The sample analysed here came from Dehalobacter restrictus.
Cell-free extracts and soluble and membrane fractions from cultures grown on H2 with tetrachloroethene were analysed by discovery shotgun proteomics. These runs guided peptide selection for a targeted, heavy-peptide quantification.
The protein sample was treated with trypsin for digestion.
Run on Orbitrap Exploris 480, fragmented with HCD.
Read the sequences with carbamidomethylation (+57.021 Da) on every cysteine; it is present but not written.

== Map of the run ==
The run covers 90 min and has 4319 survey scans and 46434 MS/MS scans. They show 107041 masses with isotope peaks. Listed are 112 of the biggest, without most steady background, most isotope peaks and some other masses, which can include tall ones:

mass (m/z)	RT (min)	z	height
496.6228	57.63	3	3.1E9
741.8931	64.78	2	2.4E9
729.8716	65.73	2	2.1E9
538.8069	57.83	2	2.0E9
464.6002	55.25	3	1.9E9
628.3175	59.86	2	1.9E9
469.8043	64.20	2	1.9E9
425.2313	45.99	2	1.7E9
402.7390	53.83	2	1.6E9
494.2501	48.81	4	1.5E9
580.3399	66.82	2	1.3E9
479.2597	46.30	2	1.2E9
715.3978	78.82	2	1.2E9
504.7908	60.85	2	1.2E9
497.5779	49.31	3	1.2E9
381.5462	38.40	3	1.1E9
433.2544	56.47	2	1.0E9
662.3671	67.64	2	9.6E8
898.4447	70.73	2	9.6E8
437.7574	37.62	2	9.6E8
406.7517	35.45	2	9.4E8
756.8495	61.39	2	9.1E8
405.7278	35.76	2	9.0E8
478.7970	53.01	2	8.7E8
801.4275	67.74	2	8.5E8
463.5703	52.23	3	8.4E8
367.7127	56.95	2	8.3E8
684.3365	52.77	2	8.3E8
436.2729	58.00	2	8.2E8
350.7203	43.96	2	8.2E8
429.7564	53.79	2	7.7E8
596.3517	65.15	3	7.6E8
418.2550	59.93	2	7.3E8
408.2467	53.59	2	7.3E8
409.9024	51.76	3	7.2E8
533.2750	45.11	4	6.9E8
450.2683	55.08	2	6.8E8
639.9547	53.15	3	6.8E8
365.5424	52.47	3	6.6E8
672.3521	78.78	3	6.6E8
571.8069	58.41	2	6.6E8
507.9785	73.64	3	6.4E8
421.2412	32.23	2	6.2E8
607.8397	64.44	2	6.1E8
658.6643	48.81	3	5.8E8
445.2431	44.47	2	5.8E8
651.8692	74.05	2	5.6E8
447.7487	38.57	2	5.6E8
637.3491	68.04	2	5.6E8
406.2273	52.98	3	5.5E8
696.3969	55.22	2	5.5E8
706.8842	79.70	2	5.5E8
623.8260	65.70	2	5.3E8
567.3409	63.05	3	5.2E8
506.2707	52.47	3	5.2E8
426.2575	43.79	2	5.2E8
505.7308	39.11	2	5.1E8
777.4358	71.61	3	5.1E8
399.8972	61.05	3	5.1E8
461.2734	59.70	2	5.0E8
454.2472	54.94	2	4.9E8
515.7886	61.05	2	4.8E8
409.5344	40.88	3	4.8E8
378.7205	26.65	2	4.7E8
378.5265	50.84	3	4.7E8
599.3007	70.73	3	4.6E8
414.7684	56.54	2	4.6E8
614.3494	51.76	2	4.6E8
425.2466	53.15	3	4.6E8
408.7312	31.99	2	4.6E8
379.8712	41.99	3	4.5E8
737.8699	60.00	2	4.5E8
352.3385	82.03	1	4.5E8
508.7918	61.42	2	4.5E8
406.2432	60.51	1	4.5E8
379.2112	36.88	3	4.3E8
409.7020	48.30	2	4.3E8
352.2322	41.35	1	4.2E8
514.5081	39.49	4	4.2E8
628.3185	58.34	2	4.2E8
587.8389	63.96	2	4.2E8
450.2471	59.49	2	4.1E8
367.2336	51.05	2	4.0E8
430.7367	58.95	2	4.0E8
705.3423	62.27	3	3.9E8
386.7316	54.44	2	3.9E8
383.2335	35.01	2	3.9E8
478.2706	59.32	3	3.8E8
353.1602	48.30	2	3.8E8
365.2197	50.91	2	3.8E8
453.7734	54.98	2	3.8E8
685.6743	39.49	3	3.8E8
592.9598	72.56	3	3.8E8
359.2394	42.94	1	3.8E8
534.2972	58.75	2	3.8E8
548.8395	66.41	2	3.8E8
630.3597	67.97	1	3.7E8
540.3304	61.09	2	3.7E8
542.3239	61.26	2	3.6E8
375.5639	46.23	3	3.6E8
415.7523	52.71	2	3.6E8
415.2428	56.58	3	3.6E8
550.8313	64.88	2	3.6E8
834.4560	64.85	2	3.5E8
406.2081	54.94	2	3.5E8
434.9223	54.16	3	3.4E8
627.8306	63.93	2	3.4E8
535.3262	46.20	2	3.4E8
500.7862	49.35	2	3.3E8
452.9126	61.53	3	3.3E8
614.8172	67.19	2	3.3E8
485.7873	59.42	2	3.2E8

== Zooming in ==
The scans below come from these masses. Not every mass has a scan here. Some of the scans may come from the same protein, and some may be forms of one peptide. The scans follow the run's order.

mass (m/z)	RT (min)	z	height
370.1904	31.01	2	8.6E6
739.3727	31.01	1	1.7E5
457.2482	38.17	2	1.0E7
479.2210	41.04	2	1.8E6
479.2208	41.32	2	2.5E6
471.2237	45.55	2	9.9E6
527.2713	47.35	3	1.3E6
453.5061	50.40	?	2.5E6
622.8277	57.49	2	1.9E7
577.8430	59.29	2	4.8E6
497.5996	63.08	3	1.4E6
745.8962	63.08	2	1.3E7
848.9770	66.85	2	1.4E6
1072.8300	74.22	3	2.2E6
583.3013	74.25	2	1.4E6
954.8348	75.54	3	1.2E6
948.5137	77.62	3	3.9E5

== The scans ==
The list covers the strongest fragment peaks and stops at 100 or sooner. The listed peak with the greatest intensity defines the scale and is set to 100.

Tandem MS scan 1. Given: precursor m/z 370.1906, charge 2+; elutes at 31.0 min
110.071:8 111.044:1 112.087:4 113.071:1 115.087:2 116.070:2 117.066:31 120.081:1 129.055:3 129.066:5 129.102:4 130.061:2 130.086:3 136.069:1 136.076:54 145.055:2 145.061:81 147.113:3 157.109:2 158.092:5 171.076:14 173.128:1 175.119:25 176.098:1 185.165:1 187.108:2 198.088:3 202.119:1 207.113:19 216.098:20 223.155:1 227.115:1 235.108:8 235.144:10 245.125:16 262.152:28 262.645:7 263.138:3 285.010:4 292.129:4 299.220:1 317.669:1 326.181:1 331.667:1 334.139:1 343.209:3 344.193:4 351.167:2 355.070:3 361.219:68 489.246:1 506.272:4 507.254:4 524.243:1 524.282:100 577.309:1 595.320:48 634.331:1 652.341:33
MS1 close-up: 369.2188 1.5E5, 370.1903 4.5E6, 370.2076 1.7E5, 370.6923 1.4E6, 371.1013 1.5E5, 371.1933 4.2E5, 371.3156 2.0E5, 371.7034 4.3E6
Fragment annotation: y1 +R at 175.119 | y2 +S at 262.152 | y3 +V at 361.219 | y4 +Y at 524.282 | y4++ at 262.645 | y5 +A at 595.320 | y6 +G at 652.341 | b2 +SG at 145.061 | b3 +A at 216.098 | y1-H2O at 157.109 | y1-NH3 at 158.092 | y2-NH3 at 245.125 | y3-H2O at 343.209 | y3-NH3 at 344.193 | y4-H2O at 506.272 | y4-NH3 at 507.254 | y5-H2O at 577.309 | y6-H2O at 634.331 | y6-H2O++ at 317.669 | b3-H2O at 198.088 | a2 at 117.066 | int GA at 129.066 | int VS at 187.108 | int AY-CO at 207.113 | int AY at 235.108 | int YV-CO at 235.144 | int YV at 263.138 | int GAY at 292.129 | imm(R-NH3) at 112.087 | imm(Y) at 136.076
Shortlist:
1. SGAYVSR (0.99)

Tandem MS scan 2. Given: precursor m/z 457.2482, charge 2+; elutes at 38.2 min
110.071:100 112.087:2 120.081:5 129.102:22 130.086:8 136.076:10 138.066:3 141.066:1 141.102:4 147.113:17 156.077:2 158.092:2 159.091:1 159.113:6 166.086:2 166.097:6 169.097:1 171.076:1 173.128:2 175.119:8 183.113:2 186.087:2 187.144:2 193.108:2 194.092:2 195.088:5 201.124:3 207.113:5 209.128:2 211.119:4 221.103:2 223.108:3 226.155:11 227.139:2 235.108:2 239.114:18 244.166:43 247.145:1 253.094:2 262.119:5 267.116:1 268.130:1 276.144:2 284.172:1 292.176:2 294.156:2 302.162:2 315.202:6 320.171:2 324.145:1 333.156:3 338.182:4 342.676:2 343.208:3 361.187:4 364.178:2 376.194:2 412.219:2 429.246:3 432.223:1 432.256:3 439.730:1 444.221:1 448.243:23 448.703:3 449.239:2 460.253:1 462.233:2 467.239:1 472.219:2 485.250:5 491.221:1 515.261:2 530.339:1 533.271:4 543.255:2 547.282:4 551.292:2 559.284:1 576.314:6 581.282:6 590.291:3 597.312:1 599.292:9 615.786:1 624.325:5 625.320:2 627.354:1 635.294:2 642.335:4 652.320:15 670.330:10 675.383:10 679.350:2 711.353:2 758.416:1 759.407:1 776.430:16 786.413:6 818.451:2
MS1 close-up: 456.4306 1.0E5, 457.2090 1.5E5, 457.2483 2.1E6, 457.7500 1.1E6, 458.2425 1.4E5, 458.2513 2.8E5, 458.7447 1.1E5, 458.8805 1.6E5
Fragment annotation: none
Shortlist: unknown

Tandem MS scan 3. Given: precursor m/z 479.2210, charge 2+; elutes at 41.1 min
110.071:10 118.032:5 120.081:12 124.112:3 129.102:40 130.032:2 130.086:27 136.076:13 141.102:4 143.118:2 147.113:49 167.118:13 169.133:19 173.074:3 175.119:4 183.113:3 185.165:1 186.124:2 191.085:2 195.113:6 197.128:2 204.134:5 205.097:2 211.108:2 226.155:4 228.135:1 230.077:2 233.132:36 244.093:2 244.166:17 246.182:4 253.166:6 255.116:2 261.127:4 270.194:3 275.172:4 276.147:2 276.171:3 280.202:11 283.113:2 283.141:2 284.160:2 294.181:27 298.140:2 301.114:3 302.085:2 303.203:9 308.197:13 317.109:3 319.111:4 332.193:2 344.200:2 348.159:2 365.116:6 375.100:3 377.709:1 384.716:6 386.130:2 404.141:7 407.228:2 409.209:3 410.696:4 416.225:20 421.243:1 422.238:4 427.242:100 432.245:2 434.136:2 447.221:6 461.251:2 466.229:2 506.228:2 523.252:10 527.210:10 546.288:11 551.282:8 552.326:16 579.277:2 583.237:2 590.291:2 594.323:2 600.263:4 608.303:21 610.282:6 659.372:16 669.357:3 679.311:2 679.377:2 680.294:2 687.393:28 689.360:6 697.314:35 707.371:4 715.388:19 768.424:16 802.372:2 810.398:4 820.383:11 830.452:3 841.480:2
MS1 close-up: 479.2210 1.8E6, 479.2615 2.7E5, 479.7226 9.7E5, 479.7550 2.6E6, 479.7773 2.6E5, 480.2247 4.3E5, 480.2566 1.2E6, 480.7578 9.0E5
Fragment annotation: y1 +K at 147.113 | y2 +F at 294.181 | y3 +D at 409.209 | y4 +N at 523.252 | y5 +S at 610.282 | y6 +S at 697.314 | y7 +I at 810.398 | b2 +M[+15.9949]I at 261.127 | b3 +S at 348.159 | y1-H2O at 129.102 | y1-NH3 at 130.086 | y2-H2O at 276.171 | y4-NH3 at 506.228 | y6-H2O at 679.311 | y6-NH3 at 680.294 | b2-CH4SO at 197.128 | b3-CH4SO at 284.160 | b6-CH4SO at 600.263 | a2 at 233.132 | parent-CH4SO++ at 447.221 | int SND at 317.109 | int SSND at 404.141 | imm(F) at 120.081
Shortlist:
1. M[+15.9949]ISSNDFK (0.99)

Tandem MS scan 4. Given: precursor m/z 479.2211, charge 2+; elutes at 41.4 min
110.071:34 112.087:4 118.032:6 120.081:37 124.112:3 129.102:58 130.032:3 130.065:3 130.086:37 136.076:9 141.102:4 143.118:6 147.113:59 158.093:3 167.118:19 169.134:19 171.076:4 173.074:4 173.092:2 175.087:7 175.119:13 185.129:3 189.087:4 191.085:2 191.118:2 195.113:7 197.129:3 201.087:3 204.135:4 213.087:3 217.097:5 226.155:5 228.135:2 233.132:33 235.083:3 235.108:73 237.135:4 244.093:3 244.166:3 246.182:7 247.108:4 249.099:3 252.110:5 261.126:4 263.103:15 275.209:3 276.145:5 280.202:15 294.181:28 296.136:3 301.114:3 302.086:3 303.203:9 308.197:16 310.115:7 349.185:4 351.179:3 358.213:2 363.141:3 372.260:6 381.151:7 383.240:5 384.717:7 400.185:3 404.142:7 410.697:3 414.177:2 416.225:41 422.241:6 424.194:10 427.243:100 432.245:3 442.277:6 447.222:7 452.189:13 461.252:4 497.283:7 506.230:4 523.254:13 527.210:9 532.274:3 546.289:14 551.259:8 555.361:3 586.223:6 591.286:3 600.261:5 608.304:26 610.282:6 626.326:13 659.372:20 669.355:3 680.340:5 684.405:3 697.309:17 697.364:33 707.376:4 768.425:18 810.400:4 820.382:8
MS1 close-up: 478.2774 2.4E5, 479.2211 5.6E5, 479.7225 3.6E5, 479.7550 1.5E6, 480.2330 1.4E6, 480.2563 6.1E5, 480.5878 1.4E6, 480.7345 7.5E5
Same precursor as scan 3 and at about the same time. Shared peaks include that scan's b2, y1, y2, y4, y5, y6 and y7.
Fragment annotation: y1 +K at 147.113 | y2 +F at 294.181 | y4 +ND at 523.254 | y5 +S at 610.282 | y6 +S at 697.309 | y7 +I at 810.400 | b2 +M[+15.9949]I at 261.126 | y1-H2O at 129.102 | y1-NH3 at 130.086 | b2-CH4SO at 197.129 | b6-CH4SO at 600.261 | a2 at 233.132 | parent-CH4SO++ at 447.222 | int SSND at 404.142 | imm(F) at 120.081
Shortlist:
1. M[+15.9949]ISSNDFK (0.99)

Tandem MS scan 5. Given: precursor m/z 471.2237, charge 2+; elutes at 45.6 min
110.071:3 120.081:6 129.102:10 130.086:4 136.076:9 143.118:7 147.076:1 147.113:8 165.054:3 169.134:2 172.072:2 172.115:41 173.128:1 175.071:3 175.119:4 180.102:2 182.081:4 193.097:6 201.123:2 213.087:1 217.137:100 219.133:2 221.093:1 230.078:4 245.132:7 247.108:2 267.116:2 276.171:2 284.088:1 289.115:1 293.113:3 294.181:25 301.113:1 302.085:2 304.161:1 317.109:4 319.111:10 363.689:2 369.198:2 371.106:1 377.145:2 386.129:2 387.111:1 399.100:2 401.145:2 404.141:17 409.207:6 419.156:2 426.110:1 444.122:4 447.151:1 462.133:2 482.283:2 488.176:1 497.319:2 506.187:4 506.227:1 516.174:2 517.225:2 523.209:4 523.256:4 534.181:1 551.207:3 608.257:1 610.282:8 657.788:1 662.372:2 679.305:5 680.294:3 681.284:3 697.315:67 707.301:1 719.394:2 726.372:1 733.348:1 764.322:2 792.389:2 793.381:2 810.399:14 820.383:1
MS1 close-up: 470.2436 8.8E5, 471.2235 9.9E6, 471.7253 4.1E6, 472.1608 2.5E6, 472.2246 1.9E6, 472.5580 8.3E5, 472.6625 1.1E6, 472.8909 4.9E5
Against scan 3, the neutral mass is about 15.99 Da lighter. The peaks in common include that scan's y1, y2, y3, y4, y5, y6 and y7. Moved by the same mass: that scan's b2 to 245.132.
Fragment annotation: y1 +K at 147.113 | y2 +F at 294.181 | y3 +D at 409.207 | y4 +N at 523.256 | y5 +S at 610.282 | y6 +S at 697.315 | y7 +I at 810.399 | b2 +MI at 245.132 | y1-H2O at 129.102 | y1-NH3 at 130.086 | y2-H2O at 276.171 | y4-NH3 at 506.227 | y6-H2O at 679.305 | y6-NH3 at 680.294 | y7-H2O at 792.389 | a2 at 217.137 | int SS-CO at 147.076 | int IS-CO at 173.128 | int SS at 175.071 | int IS at 201.123 | int ND at 230.078 | int SSN at 289.115 | int SND at 317.109 | int NDF at 377.145 | int SSND at 404.141 | imm(F) at 120.081
Shortlist:
1. MISSNDFK (0.99)

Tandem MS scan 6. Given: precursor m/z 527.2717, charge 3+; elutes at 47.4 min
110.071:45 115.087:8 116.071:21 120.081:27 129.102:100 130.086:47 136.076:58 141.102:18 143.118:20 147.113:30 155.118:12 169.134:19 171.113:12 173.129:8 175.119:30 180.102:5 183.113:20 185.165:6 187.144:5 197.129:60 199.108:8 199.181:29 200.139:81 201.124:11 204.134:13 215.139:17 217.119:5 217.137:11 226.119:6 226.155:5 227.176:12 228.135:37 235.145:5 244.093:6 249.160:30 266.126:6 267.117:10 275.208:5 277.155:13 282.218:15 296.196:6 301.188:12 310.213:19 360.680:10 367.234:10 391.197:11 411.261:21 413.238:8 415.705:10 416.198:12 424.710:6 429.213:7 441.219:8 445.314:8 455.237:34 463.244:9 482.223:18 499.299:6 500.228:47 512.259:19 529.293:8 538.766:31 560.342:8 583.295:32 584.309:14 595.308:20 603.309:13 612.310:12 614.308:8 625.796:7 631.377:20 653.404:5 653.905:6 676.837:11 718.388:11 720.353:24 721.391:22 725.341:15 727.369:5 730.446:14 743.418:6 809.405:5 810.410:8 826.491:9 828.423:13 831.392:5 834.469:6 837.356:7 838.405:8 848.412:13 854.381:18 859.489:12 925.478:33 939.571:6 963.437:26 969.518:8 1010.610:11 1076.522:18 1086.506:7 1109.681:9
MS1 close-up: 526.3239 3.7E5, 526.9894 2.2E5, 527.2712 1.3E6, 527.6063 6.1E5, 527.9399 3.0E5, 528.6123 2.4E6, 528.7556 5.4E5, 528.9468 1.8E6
Fragment annotation: y1 +R at 175.119 | y3 +HE at 441.219 | y4 +A at 512.259 | y5 +A at 583.295 | y6 +H at 720.353 | y6++ at 360.680 | y7 +Q at 848.412 | y7++ at 424.710 | y8 +D at 963.437 | y8++ at 482.223 | y9 +I at 1076.522 | y9++ at 538.766 | y10++ +I at 595.308 | y11++ +Y at 676.837 | b2 +NL at 228.135 | b3 +Y at 391.197 | y7-NH3 at 831.392 | y7-H2O++ at 415.705 | y7-NH3++ at 416.198 | a2 at 200.139 | imm(H) at 110.071 | imm(Y) at 136.076
Shortlist:
1. NLYIIDQHAAHER (0.99)

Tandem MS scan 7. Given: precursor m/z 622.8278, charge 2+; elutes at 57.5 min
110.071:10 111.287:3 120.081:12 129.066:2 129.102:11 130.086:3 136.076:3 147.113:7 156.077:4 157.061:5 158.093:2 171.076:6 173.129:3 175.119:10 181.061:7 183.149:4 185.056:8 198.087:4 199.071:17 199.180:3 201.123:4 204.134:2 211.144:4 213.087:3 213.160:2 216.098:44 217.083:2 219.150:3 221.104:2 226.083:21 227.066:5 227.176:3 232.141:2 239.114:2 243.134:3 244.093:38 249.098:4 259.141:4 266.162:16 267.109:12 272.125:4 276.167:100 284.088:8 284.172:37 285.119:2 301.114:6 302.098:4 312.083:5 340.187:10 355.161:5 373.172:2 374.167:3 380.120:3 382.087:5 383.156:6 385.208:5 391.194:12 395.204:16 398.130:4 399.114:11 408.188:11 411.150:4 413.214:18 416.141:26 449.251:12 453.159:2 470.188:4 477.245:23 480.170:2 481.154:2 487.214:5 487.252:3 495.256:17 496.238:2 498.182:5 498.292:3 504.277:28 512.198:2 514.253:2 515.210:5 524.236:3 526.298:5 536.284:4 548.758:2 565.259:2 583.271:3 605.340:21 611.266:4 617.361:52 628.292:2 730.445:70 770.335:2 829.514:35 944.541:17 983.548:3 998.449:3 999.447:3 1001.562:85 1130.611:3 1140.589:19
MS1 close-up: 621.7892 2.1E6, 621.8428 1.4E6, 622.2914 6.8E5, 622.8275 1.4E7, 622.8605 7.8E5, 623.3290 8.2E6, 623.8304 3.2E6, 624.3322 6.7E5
Fragment annotation: y1 +R at 175.119 | y2 +T at 276.167 | y3 +D at 391.194 | y4 +I at 504.277 | y5 +I at 617.361 | y6 +L at 730.445 | y7 +V at 829.514 | y8 +D at 944.541 | y9 +G at 1001.562 | y10 +E at 1130.611 | b2 +NE at 244.093 | b3 +G at 301.114 | b4 +D at 416.141 | b5 +V at 515.210 | b6 +L at 628.292 | y1-NH3 at 158.093 | y2-NH3 at 259.141 | y3-NH3 at 374.167 | y4-NH3 at 487.252 | y9-H2O at 983.548 | b2-H2O at 226.083 | b2-NH3 at 227.066 | b3-NH3 at 284.088 | b4-H2O at 398.130 | b4-NH3 at 399.114 | b5-NH3 at 498.182 | b6-NH3 at 611.266 | a2 at 216.098 | a5 at 487.214 | int DT-H2O at 199.071 | int LI-CO at 199.180 | int VL at 213.160 | int DT at 217.083 | int LI at 227.176 | int GDV at 272.125 | int EGD at 302.098 | int GDVL at 385.208
Shortlist:
1. NEGDVLIIDTR (0.99)

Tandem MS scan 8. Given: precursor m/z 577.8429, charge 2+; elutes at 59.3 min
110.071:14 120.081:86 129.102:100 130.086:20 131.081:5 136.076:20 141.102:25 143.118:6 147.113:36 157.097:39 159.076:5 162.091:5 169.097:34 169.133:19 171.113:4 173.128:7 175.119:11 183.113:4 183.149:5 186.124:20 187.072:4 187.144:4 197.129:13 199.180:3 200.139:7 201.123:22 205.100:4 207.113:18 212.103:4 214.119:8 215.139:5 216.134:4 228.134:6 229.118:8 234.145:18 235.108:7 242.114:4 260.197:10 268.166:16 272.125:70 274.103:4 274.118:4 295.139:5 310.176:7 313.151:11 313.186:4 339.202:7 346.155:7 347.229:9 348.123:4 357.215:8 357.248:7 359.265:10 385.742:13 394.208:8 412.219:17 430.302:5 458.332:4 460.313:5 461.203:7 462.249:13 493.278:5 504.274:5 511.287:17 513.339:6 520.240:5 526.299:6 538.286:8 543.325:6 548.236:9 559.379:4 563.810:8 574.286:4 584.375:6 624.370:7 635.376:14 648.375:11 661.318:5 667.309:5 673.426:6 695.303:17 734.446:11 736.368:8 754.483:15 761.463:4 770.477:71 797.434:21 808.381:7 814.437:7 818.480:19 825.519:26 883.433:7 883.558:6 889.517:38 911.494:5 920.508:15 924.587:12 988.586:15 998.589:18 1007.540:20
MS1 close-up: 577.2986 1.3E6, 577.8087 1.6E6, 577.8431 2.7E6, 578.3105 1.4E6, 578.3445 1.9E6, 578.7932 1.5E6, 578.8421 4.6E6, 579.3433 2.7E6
Fragment annotation: y1 +K at 147.113 | y2 +L at 260.197 | y3 +V at 359.265 | y4 +V at 458.332 | y5 +T at 559.379 | y6 +N at 673.426 | y7 +P at 770.477 | y7++ at 385.742 | y8 +L at 883.558 | y9 +D at 998.589 | b2 +GV at 157.097 | b3 +D at 272.125 | y1-NH3 at 130.086 | a2 at 129.102 | int PNT-H2O at 295.139 | int PNT at 313.151 | int PNTV at 412.219 | int PNTVV at 511.287 | int PNTVVL at 624.370
Shortlist:
1. GVDLPNTVVLK (0.99)

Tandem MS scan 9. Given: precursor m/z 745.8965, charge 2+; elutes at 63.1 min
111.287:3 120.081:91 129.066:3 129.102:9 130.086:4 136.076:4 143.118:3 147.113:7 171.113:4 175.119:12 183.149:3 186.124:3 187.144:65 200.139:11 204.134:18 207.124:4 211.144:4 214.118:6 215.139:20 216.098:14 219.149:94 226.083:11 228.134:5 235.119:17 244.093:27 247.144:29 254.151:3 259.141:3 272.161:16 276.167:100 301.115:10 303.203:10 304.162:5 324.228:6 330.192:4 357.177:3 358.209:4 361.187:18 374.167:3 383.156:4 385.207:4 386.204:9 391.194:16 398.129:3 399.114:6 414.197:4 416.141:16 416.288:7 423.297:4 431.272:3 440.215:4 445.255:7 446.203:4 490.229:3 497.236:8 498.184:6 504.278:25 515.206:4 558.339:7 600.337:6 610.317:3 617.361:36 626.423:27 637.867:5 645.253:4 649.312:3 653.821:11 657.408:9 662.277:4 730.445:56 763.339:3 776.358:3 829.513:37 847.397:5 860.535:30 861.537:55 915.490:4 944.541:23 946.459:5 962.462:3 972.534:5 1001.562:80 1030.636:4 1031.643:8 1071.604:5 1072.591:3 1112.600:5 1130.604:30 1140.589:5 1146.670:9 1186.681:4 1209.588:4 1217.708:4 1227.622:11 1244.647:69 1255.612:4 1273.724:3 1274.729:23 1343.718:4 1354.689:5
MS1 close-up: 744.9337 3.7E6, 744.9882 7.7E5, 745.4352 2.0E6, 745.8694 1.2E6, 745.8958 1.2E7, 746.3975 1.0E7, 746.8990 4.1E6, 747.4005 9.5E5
Against scan 7, this peptide measures about 246.14 Da heavier. Recurring here: that scan's y3, y4, y5, y6, y7, y8, y9 and y10. Moved by the same mass: scan 7's b2 to 490.229 (b4 here), b4 to 662.277 (b6 here).
Fragment annotation: y1 +R at 175.119 | y2 +T at 276.167 | y3 +D at 391.194 | y4 +I at 504.278 | y5 +I at 617.361 | y6 +L at 730.445 | y7 +V at 829.513 | y8 +D at 944.541 | y9 +G at 1001.562 | y10 +E at 1130.604 | y11 +N at 1244.647 | y12 +V at 1343.718 | b2 +FV at 247.144 | b3 +N at 361.187 | b4 +E at 490.229 | b6 +GD at 662.277 | y2-NH3 at 259.141 | y3-NH3 at 374.167 | y5-NH3 at 600.337 | y10-H2O at 1112.600 | y11-NH3 at 1227.622 | b6-NH3 at 645.253 | a2 at 219.149 | int VN-CO at 186.124 | int VN at 214.118 | int NE-CO at 216.098 | int NE-H2O at 226.083 | int NE at 244.093 | int NEG at 301.115 | int GDVL at 385.207 | int NEGD at 416.141 | imm(F) at 120.081
Shortlist:
1. FVNEGDVLIIDTR (0.99)

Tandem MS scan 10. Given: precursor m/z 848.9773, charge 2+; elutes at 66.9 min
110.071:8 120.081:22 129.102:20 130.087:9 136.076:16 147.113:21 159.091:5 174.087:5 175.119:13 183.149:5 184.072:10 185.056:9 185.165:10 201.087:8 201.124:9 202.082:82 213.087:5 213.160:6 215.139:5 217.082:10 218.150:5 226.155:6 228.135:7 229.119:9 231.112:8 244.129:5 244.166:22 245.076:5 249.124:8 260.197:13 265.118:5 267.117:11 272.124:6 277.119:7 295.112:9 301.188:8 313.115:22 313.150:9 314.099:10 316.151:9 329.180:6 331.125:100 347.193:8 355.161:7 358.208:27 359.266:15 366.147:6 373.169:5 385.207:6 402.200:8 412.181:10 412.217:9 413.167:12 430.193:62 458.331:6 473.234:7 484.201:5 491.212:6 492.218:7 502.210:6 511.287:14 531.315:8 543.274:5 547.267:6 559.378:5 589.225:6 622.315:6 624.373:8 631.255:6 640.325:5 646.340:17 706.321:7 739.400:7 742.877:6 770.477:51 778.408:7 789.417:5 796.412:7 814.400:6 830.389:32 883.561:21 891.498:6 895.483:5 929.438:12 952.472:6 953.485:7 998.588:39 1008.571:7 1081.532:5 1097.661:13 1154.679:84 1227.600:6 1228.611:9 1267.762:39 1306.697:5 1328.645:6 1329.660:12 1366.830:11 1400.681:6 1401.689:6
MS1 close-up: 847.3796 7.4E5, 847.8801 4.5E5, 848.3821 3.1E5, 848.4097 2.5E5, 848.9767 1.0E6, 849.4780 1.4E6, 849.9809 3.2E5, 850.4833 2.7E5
Relative to scan 8, this peptide measures about 542.27 Da heavier. Shared peaks include scan 8's y1, y2, y3, y4, y5, y7, y8 and y9. Shifted by that mass: scan 8's b3 to 814.400 (b8 here).
Fragment annotation: y1 +K at 147.113 | y2 +L at 260.197 | y3 +V at 359.266 | y4 +V at 458.331 | y5 +T at 559.378 | y7 +PN at 770.477 | y8 +L at 883.561 | y9 +D at 998.588 | y10 +V at 1097.661 | y11 +G at 1154.679 | y12 +I at 1267.762 | y13 +V at 1366.830 | b2 +NS at 202.082 | b3 +E at 331.125 | b4 +V at 430.193 | b5 +I at 543.274 | b8 +GVD at 814.400 | y1-H2O at 129.102 | y1-NH3 at 130.087 | b2-H2O at 184.072 | b2-NH3 at 185.056 | b3-H2O at 313.115 | b3-NH3 at 314.099 | b4-H2O at 412.181 | b4-NH3 at 413.167 | a2 at 174.087 | a4 at 402.200 | int VI-CO at 185.165 | int TV at 201.124 | int VI at 213.160 | int SE at 217.082 | int EV at 229.119 | int GVD at 272.124 | int PNT at 313.150 | int SEV at 316.151 | int IGVD at 385.207 | int PNTV at 412.217 | int PNTVV at 511.287 | int PNTVVL at 624.373
Shortlist:
1. NSEVIGVDLPNTVVLK (0.99)

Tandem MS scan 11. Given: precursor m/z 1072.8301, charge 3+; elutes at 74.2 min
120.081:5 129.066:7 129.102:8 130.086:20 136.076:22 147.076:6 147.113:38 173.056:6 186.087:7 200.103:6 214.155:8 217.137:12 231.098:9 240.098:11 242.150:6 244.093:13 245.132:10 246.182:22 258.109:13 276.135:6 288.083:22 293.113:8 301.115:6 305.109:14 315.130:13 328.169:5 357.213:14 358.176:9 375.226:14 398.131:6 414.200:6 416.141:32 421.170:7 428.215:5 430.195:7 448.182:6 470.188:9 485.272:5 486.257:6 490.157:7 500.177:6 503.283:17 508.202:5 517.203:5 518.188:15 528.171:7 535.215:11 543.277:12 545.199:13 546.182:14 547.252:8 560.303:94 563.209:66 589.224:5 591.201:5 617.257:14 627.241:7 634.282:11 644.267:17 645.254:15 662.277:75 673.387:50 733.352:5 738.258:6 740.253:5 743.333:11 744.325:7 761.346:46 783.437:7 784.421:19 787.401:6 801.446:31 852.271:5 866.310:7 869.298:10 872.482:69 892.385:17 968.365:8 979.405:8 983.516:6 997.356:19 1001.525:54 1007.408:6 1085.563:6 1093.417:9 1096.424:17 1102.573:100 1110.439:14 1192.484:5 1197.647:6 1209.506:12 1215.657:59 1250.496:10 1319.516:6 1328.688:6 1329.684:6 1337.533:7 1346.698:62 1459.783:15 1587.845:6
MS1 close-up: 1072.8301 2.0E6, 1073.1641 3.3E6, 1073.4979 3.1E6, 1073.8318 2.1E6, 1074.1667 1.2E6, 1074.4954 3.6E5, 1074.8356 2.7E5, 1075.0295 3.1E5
Fragment annotation: y1 +K at 147.113 | y2 +V at 246.182 | y3 +E at 375.226 | y4 +Q at 503.283 | y5 +G at 560.303 | y6 +I at 673.387 | y7 +Q at 801.446 | y8 +A at 872.482 | y9 +E at 1001.525 | y10 +T at 1102.573 | y11 +L at 1215.657 | y12 +M at 1346.698 | y13 +I at 1459.783 | y14 +Q at 1587.845 | b2 +DG at 173.056 | b3 +D at 288.083 | b4 +Q at 416.141 | b5 +F at 563.209 | b6 +V at 662.277 | b7 +V at 761.346 | b8 +M at 892.385 | b9 +D at 1007.408 | b11 +NE at 1250.496 | b12 +S at 1337.533 | y1-H2O at 129.102 | y1-NH3 at 130.086 | y3-H2O at 357.213 | y4-H2O at 485.272 | y4-NH3 at 486.257 | y5-NH3 at 543.277 | y7-H2O at 783.437 | y7-NH3 at 784.421 | y9-H2O at 983.516 | y11-H2O at 1197.647 | y12-H2O at 1328.688 | b4-H2O at 398.131 | b5-H2O at 545.199 | b5-NH3 at 546.182 | b6-H2O at 644.267 | b6-NH3 at 645.254 | b7-H2O at 743.333 | b7-NH3 at 744.325 | b12-H2O at 1319.516 | a5 at 535.215 | a6 at 634.282 | a7 at 733.352 | int GQ at 186.087 | int AQ at 200.103 | int QI-CO at 214.155 | int IM-CO at 217.137 | int TE at 231.098 | int EQ-H2O at 240.098 | int QI at 242.150 | int DQ at 244.093 | int IM at 245.132 | int EQ at 258.109 | int QF at 276.135 | int YE at 293.113 | int GDQ at 301.115 | int GQE at 315.130 | int GQEV at 414.200 | int YEQ at 421.170 | int IGQE at 428.215 | int TEAQ at 430.195 | int GDQF at 448.182 | int MDNE at 490.157 | int SYEQ at 508.202 | imm(F) at 120.081 | imm(Y) at 136.076 | y12-H2O M+1 at 1329.684
Shortlist:
1. DGDQFVVMDNESYEQIMLTEAQIGQEVK (0.99)

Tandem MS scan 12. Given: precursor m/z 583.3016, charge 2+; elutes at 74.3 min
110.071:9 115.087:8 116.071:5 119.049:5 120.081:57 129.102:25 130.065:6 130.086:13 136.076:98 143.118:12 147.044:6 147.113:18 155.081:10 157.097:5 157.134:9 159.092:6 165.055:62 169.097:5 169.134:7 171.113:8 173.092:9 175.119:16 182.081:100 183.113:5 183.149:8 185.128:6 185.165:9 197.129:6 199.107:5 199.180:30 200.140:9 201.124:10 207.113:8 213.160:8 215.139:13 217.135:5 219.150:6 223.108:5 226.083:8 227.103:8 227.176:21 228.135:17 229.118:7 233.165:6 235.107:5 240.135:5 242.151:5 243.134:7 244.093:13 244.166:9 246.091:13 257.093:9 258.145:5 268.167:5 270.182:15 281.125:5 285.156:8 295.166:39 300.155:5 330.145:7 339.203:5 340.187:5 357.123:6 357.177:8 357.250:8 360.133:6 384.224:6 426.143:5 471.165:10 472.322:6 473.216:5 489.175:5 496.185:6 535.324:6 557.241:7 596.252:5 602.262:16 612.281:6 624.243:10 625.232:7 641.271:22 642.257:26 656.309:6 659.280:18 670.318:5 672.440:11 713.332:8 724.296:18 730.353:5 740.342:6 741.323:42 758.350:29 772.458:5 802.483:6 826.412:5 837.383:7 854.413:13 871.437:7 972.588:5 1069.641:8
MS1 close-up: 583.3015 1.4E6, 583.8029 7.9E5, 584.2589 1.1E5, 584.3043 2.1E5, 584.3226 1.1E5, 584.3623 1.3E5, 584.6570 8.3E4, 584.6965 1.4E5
Fragment annotation: y1 +Y at 182.081 | y2 +L at 295.166 | b2 +EN at 244.093 | b4 +MN at 489.175 | b5 +L at 602.262 | b6 +G at 659.280 | b7 +V at 758.350 | b8 +L at 871.437 | b2-H2O at 226.083 | b3-H2O at 357.123 | b4-H2O at 471.165 | b6-H2O at 641.271 | b6-NH3 at 642.257 | b7-H2O at 740.342 | b7-NH3 at 741.323 | b8-NH3 at 854.413 | a7 at 730.353 | int LGV at 270.182 | int NLG at 285.156 | int NMN at 360.133 | int NLGV at 384.224 | int NMNL at 473.216 | imm(Y) at 136.076
Shortlist:
1. ENMNLGVLLY (0.99)

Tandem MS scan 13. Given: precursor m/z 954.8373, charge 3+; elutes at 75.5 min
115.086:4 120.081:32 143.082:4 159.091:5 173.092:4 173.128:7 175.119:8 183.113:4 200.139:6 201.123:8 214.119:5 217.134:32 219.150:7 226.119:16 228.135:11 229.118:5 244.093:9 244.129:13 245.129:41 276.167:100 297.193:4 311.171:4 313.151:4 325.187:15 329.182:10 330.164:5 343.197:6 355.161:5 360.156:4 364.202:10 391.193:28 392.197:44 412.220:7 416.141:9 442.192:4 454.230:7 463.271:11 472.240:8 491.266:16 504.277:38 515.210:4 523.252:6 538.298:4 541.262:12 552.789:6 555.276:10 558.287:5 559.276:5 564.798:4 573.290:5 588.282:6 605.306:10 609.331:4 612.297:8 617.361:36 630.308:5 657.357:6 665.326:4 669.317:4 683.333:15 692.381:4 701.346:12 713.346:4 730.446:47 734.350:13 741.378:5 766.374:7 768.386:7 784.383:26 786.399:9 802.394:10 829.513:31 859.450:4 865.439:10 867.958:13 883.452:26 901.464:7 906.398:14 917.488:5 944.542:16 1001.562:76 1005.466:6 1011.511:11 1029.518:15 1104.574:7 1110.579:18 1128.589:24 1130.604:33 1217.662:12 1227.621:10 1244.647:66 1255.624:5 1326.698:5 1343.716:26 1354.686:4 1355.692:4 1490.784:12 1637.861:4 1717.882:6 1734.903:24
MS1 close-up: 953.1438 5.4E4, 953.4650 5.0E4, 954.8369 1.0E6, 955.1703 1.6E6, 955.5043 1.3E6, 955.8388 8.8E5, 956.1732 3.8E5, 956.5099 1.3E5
Against scan 9, the neutral mass is about 1371.71 Da heavier. Shared peaks include that scan's y5, y6, y7, y8, y9, y10, y11 and y12.
Fragment annotation: y1 +R at 175.119 | y2 +T at 276.167 | y3 +D at 391.193 | y4 +I at 504.277 | y5 +I at 617.361 | y6 +L at 730.446 | y7 +V at 829.513 | y8 +D at 944.542 | y9 +G at 1001.562 | y10 +E at 1130.604 | y11 +N at 1244.647 | y12 +V at 1343.716 | y13 +F at 1490.784 | y14 +F at 1637.861 | y15 +P at 1734.903 | y15++ at 867.958 | y16++ +V at 917.488 | b2 +AA at 143.082 | b3 +T at 244.129 | b4 +V at 343.197 | b5 +E at 472.240 | b6 +T at 573.290 | b7 +G at 630.308 | b8 +A at 701.346 | b9 +T at 802.394 | b10 +V at 901.464 | b11 +Q at 1029.518 | b12 +V at 1128.589 | y11-NH3 at 1227.621 | y12-NH3 at 1326.698 | y15-NH3 at 1717.882 | y15-NH3++ at 859.450 | b3-H2O at 226.119 | b4-H2O at 325.187 | b5-H2O at 454.230 | b6-H2O at 555.276 | b7-H2O at 612.297 | b8-H2O at 683.333 | b9-H2O at 784.383 | b10-H2O at 883.452 | b11-H2O at 1011.511 | b12-H2O at 1110.579 | b14-NH3 at 1355.692 | a2 at 115.086 | int AT at 173.092 | int TV-CO at 173.128 | int TV-H2O at 183.113 | int VQ-CO at 200.139 | int TV at 201.123 | int VN at 214.119 | int PF-CO at 217.134 | int VQ at 228.135 | int VE at 229.118 | int NE at 244.093 | int PF at 245.129 | int TVQ-H2O at 311.171 | int TVQ at 329.182 | int TVE at 330.164 | int PFF at 392.197 | int NEGD at 416.141 | int VPFF at 491.266 | int PFFVN at 605.306 | int PFFVNE at 734.350 | imm(F) at 120.081
Shortlist:
1. AATVETGATVQVPFFVNEGDVLIIDTR (0.99)

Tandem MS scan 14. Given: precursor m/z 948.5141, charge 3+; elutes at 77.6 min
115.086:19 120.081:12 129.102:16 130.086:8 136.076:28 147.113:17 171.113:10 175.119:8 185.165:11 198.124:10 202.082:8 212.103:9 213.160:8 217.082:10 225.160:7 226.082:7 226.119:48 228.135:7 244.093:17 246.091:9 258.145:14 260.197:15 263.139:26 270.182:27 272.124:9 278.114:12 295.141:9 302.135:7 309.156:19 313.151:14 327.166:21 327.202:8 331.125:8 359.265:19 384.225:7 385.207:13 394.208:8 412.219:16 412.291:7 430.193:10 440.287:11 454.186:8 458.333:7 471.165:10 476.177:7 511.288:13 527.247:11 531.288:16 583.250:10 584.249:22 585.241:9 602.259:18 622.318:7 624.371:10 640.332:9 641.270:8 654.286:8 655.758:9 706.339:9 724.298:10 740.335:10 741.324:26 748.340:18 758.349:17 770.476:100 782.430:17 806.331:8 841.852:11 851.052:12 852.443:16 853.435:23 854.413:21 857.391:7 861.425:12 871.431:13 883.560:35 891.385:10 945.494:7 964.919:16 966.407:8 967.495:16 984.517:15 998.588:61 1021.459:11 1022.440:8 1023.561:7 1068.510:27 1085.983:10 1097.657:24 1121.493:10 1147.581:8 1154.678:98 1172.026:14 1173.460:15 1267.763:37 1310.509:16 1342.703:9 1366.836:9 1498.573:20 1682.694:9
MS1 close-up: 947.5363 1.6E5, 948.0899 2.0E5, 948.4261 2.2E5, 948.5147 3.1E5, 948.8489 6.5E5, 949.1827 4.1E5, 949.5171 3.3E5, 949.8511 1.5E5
Against scan 10, this peptide measures about 1146.58 Da heavier. Recurring here: that scan's y4, y7, y8, y9, y10, y11, y12 and y13.
Fragment annotation: y1 +K at 147.113 | y2 +L at 260.197 | y3 +V at 359.265 | y4 +V at 458.333 | y7 +PNT at 770.476 | y8 +L at 883.560 | y9 +D at 998.588 | y10 +V at 1097.657 | y11 +G at 1154.678 | y12 +I at 1267.763 | y13 +V at 1366.836 | b2 +EN at 244.093 | b5 +MNL at 602.259 | b7 +GV at 758.349 | b8 +L at 871.431 | b9 +L at 984.517 | b10 +Y at 1147.581 | y1-H2O at 129.102 | y1-NH3 at 130.086 | b2-H2O at 226.082 | b4-H2O at 471.165 | b5-H2O at 584.249 | b6-H2O at 641.270 | b7-H2O at 740.335 | b7-NH3 at 741.324 | b8-NH3 at 854.413 | b9-NH3 at 967.495 | int LG at 171.113 | int VL-CO at 185.165 | int NS at 202.082 | int PN at 212.103 | int VL at 213.160 | int SE at 217.082 | int NL at 228.135 | int NM at 246.091 | int LGV at 270.182 | int GVD at 272.124 | int YN at 278.114 | int PNT-H2O at 295.141 | int PNT at 313.151 | int NSE at 331.125 | int NLGV at 384.225 | int IGVD at 385.207 | int PNTV at 412.219 | int NSEV at 430.193 | int PNTVV at 511.288 | int PNTVVL at 624.371 | imm(Y) at 136.076
Shortlist:
1. ENMNLGVLLYNSEVIGVDLPNTVVLK (0.99)

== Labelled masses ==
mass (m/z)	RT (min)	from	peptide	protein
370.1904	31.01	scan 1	SGAYVSR	efp
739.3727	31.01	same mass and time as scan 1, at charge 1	SGAYVSR	efp
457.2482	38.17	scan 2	unknown	-
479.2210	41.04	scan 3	M[+15.9949]ISSNDFK	efp
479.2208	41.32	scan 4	M[+15.9949]ISSNDFK	efp
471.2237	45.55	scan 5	MISSNDFK	efp
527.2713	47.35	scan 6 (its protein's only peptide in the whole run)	NLYIIDQHAAHER	mutL (rests on one peptide)
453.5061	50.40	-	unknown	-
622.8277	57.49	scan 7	NEGDVLIIDTR	efp
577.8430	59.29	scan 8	GVDLPNTVVLK	efp
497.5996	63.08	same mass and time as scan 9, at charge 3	FVNEGDVLIIDTR	efp
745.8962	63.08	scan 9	FVNEGDVLIIDTR	efp
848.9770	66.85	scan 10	NSEVIGVDLPNTVVLK	efp
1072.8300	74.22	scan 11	DGDQFVVMDNESYEQIMLTEAQIGQEVK	efp
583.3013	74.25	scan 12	ENMNLGVLLY	efp
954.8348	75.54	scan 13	AATVETGATVQVPFFVNEGDVLIIDTR	efp
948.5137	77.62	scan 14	ENMNLGVLLYNSEVIGVDLPNTVVLK	efp

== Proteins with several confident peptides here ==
- Scans 1, 3, 4, 5, 7, 8, 9, 10, 11, 12, 13 and 14: 10 peptides of Elongation factor P (efp, A0A857DIC0). These scans cover residues 1-8, 76-103, 107-132 and 151-184 of its 185 residues.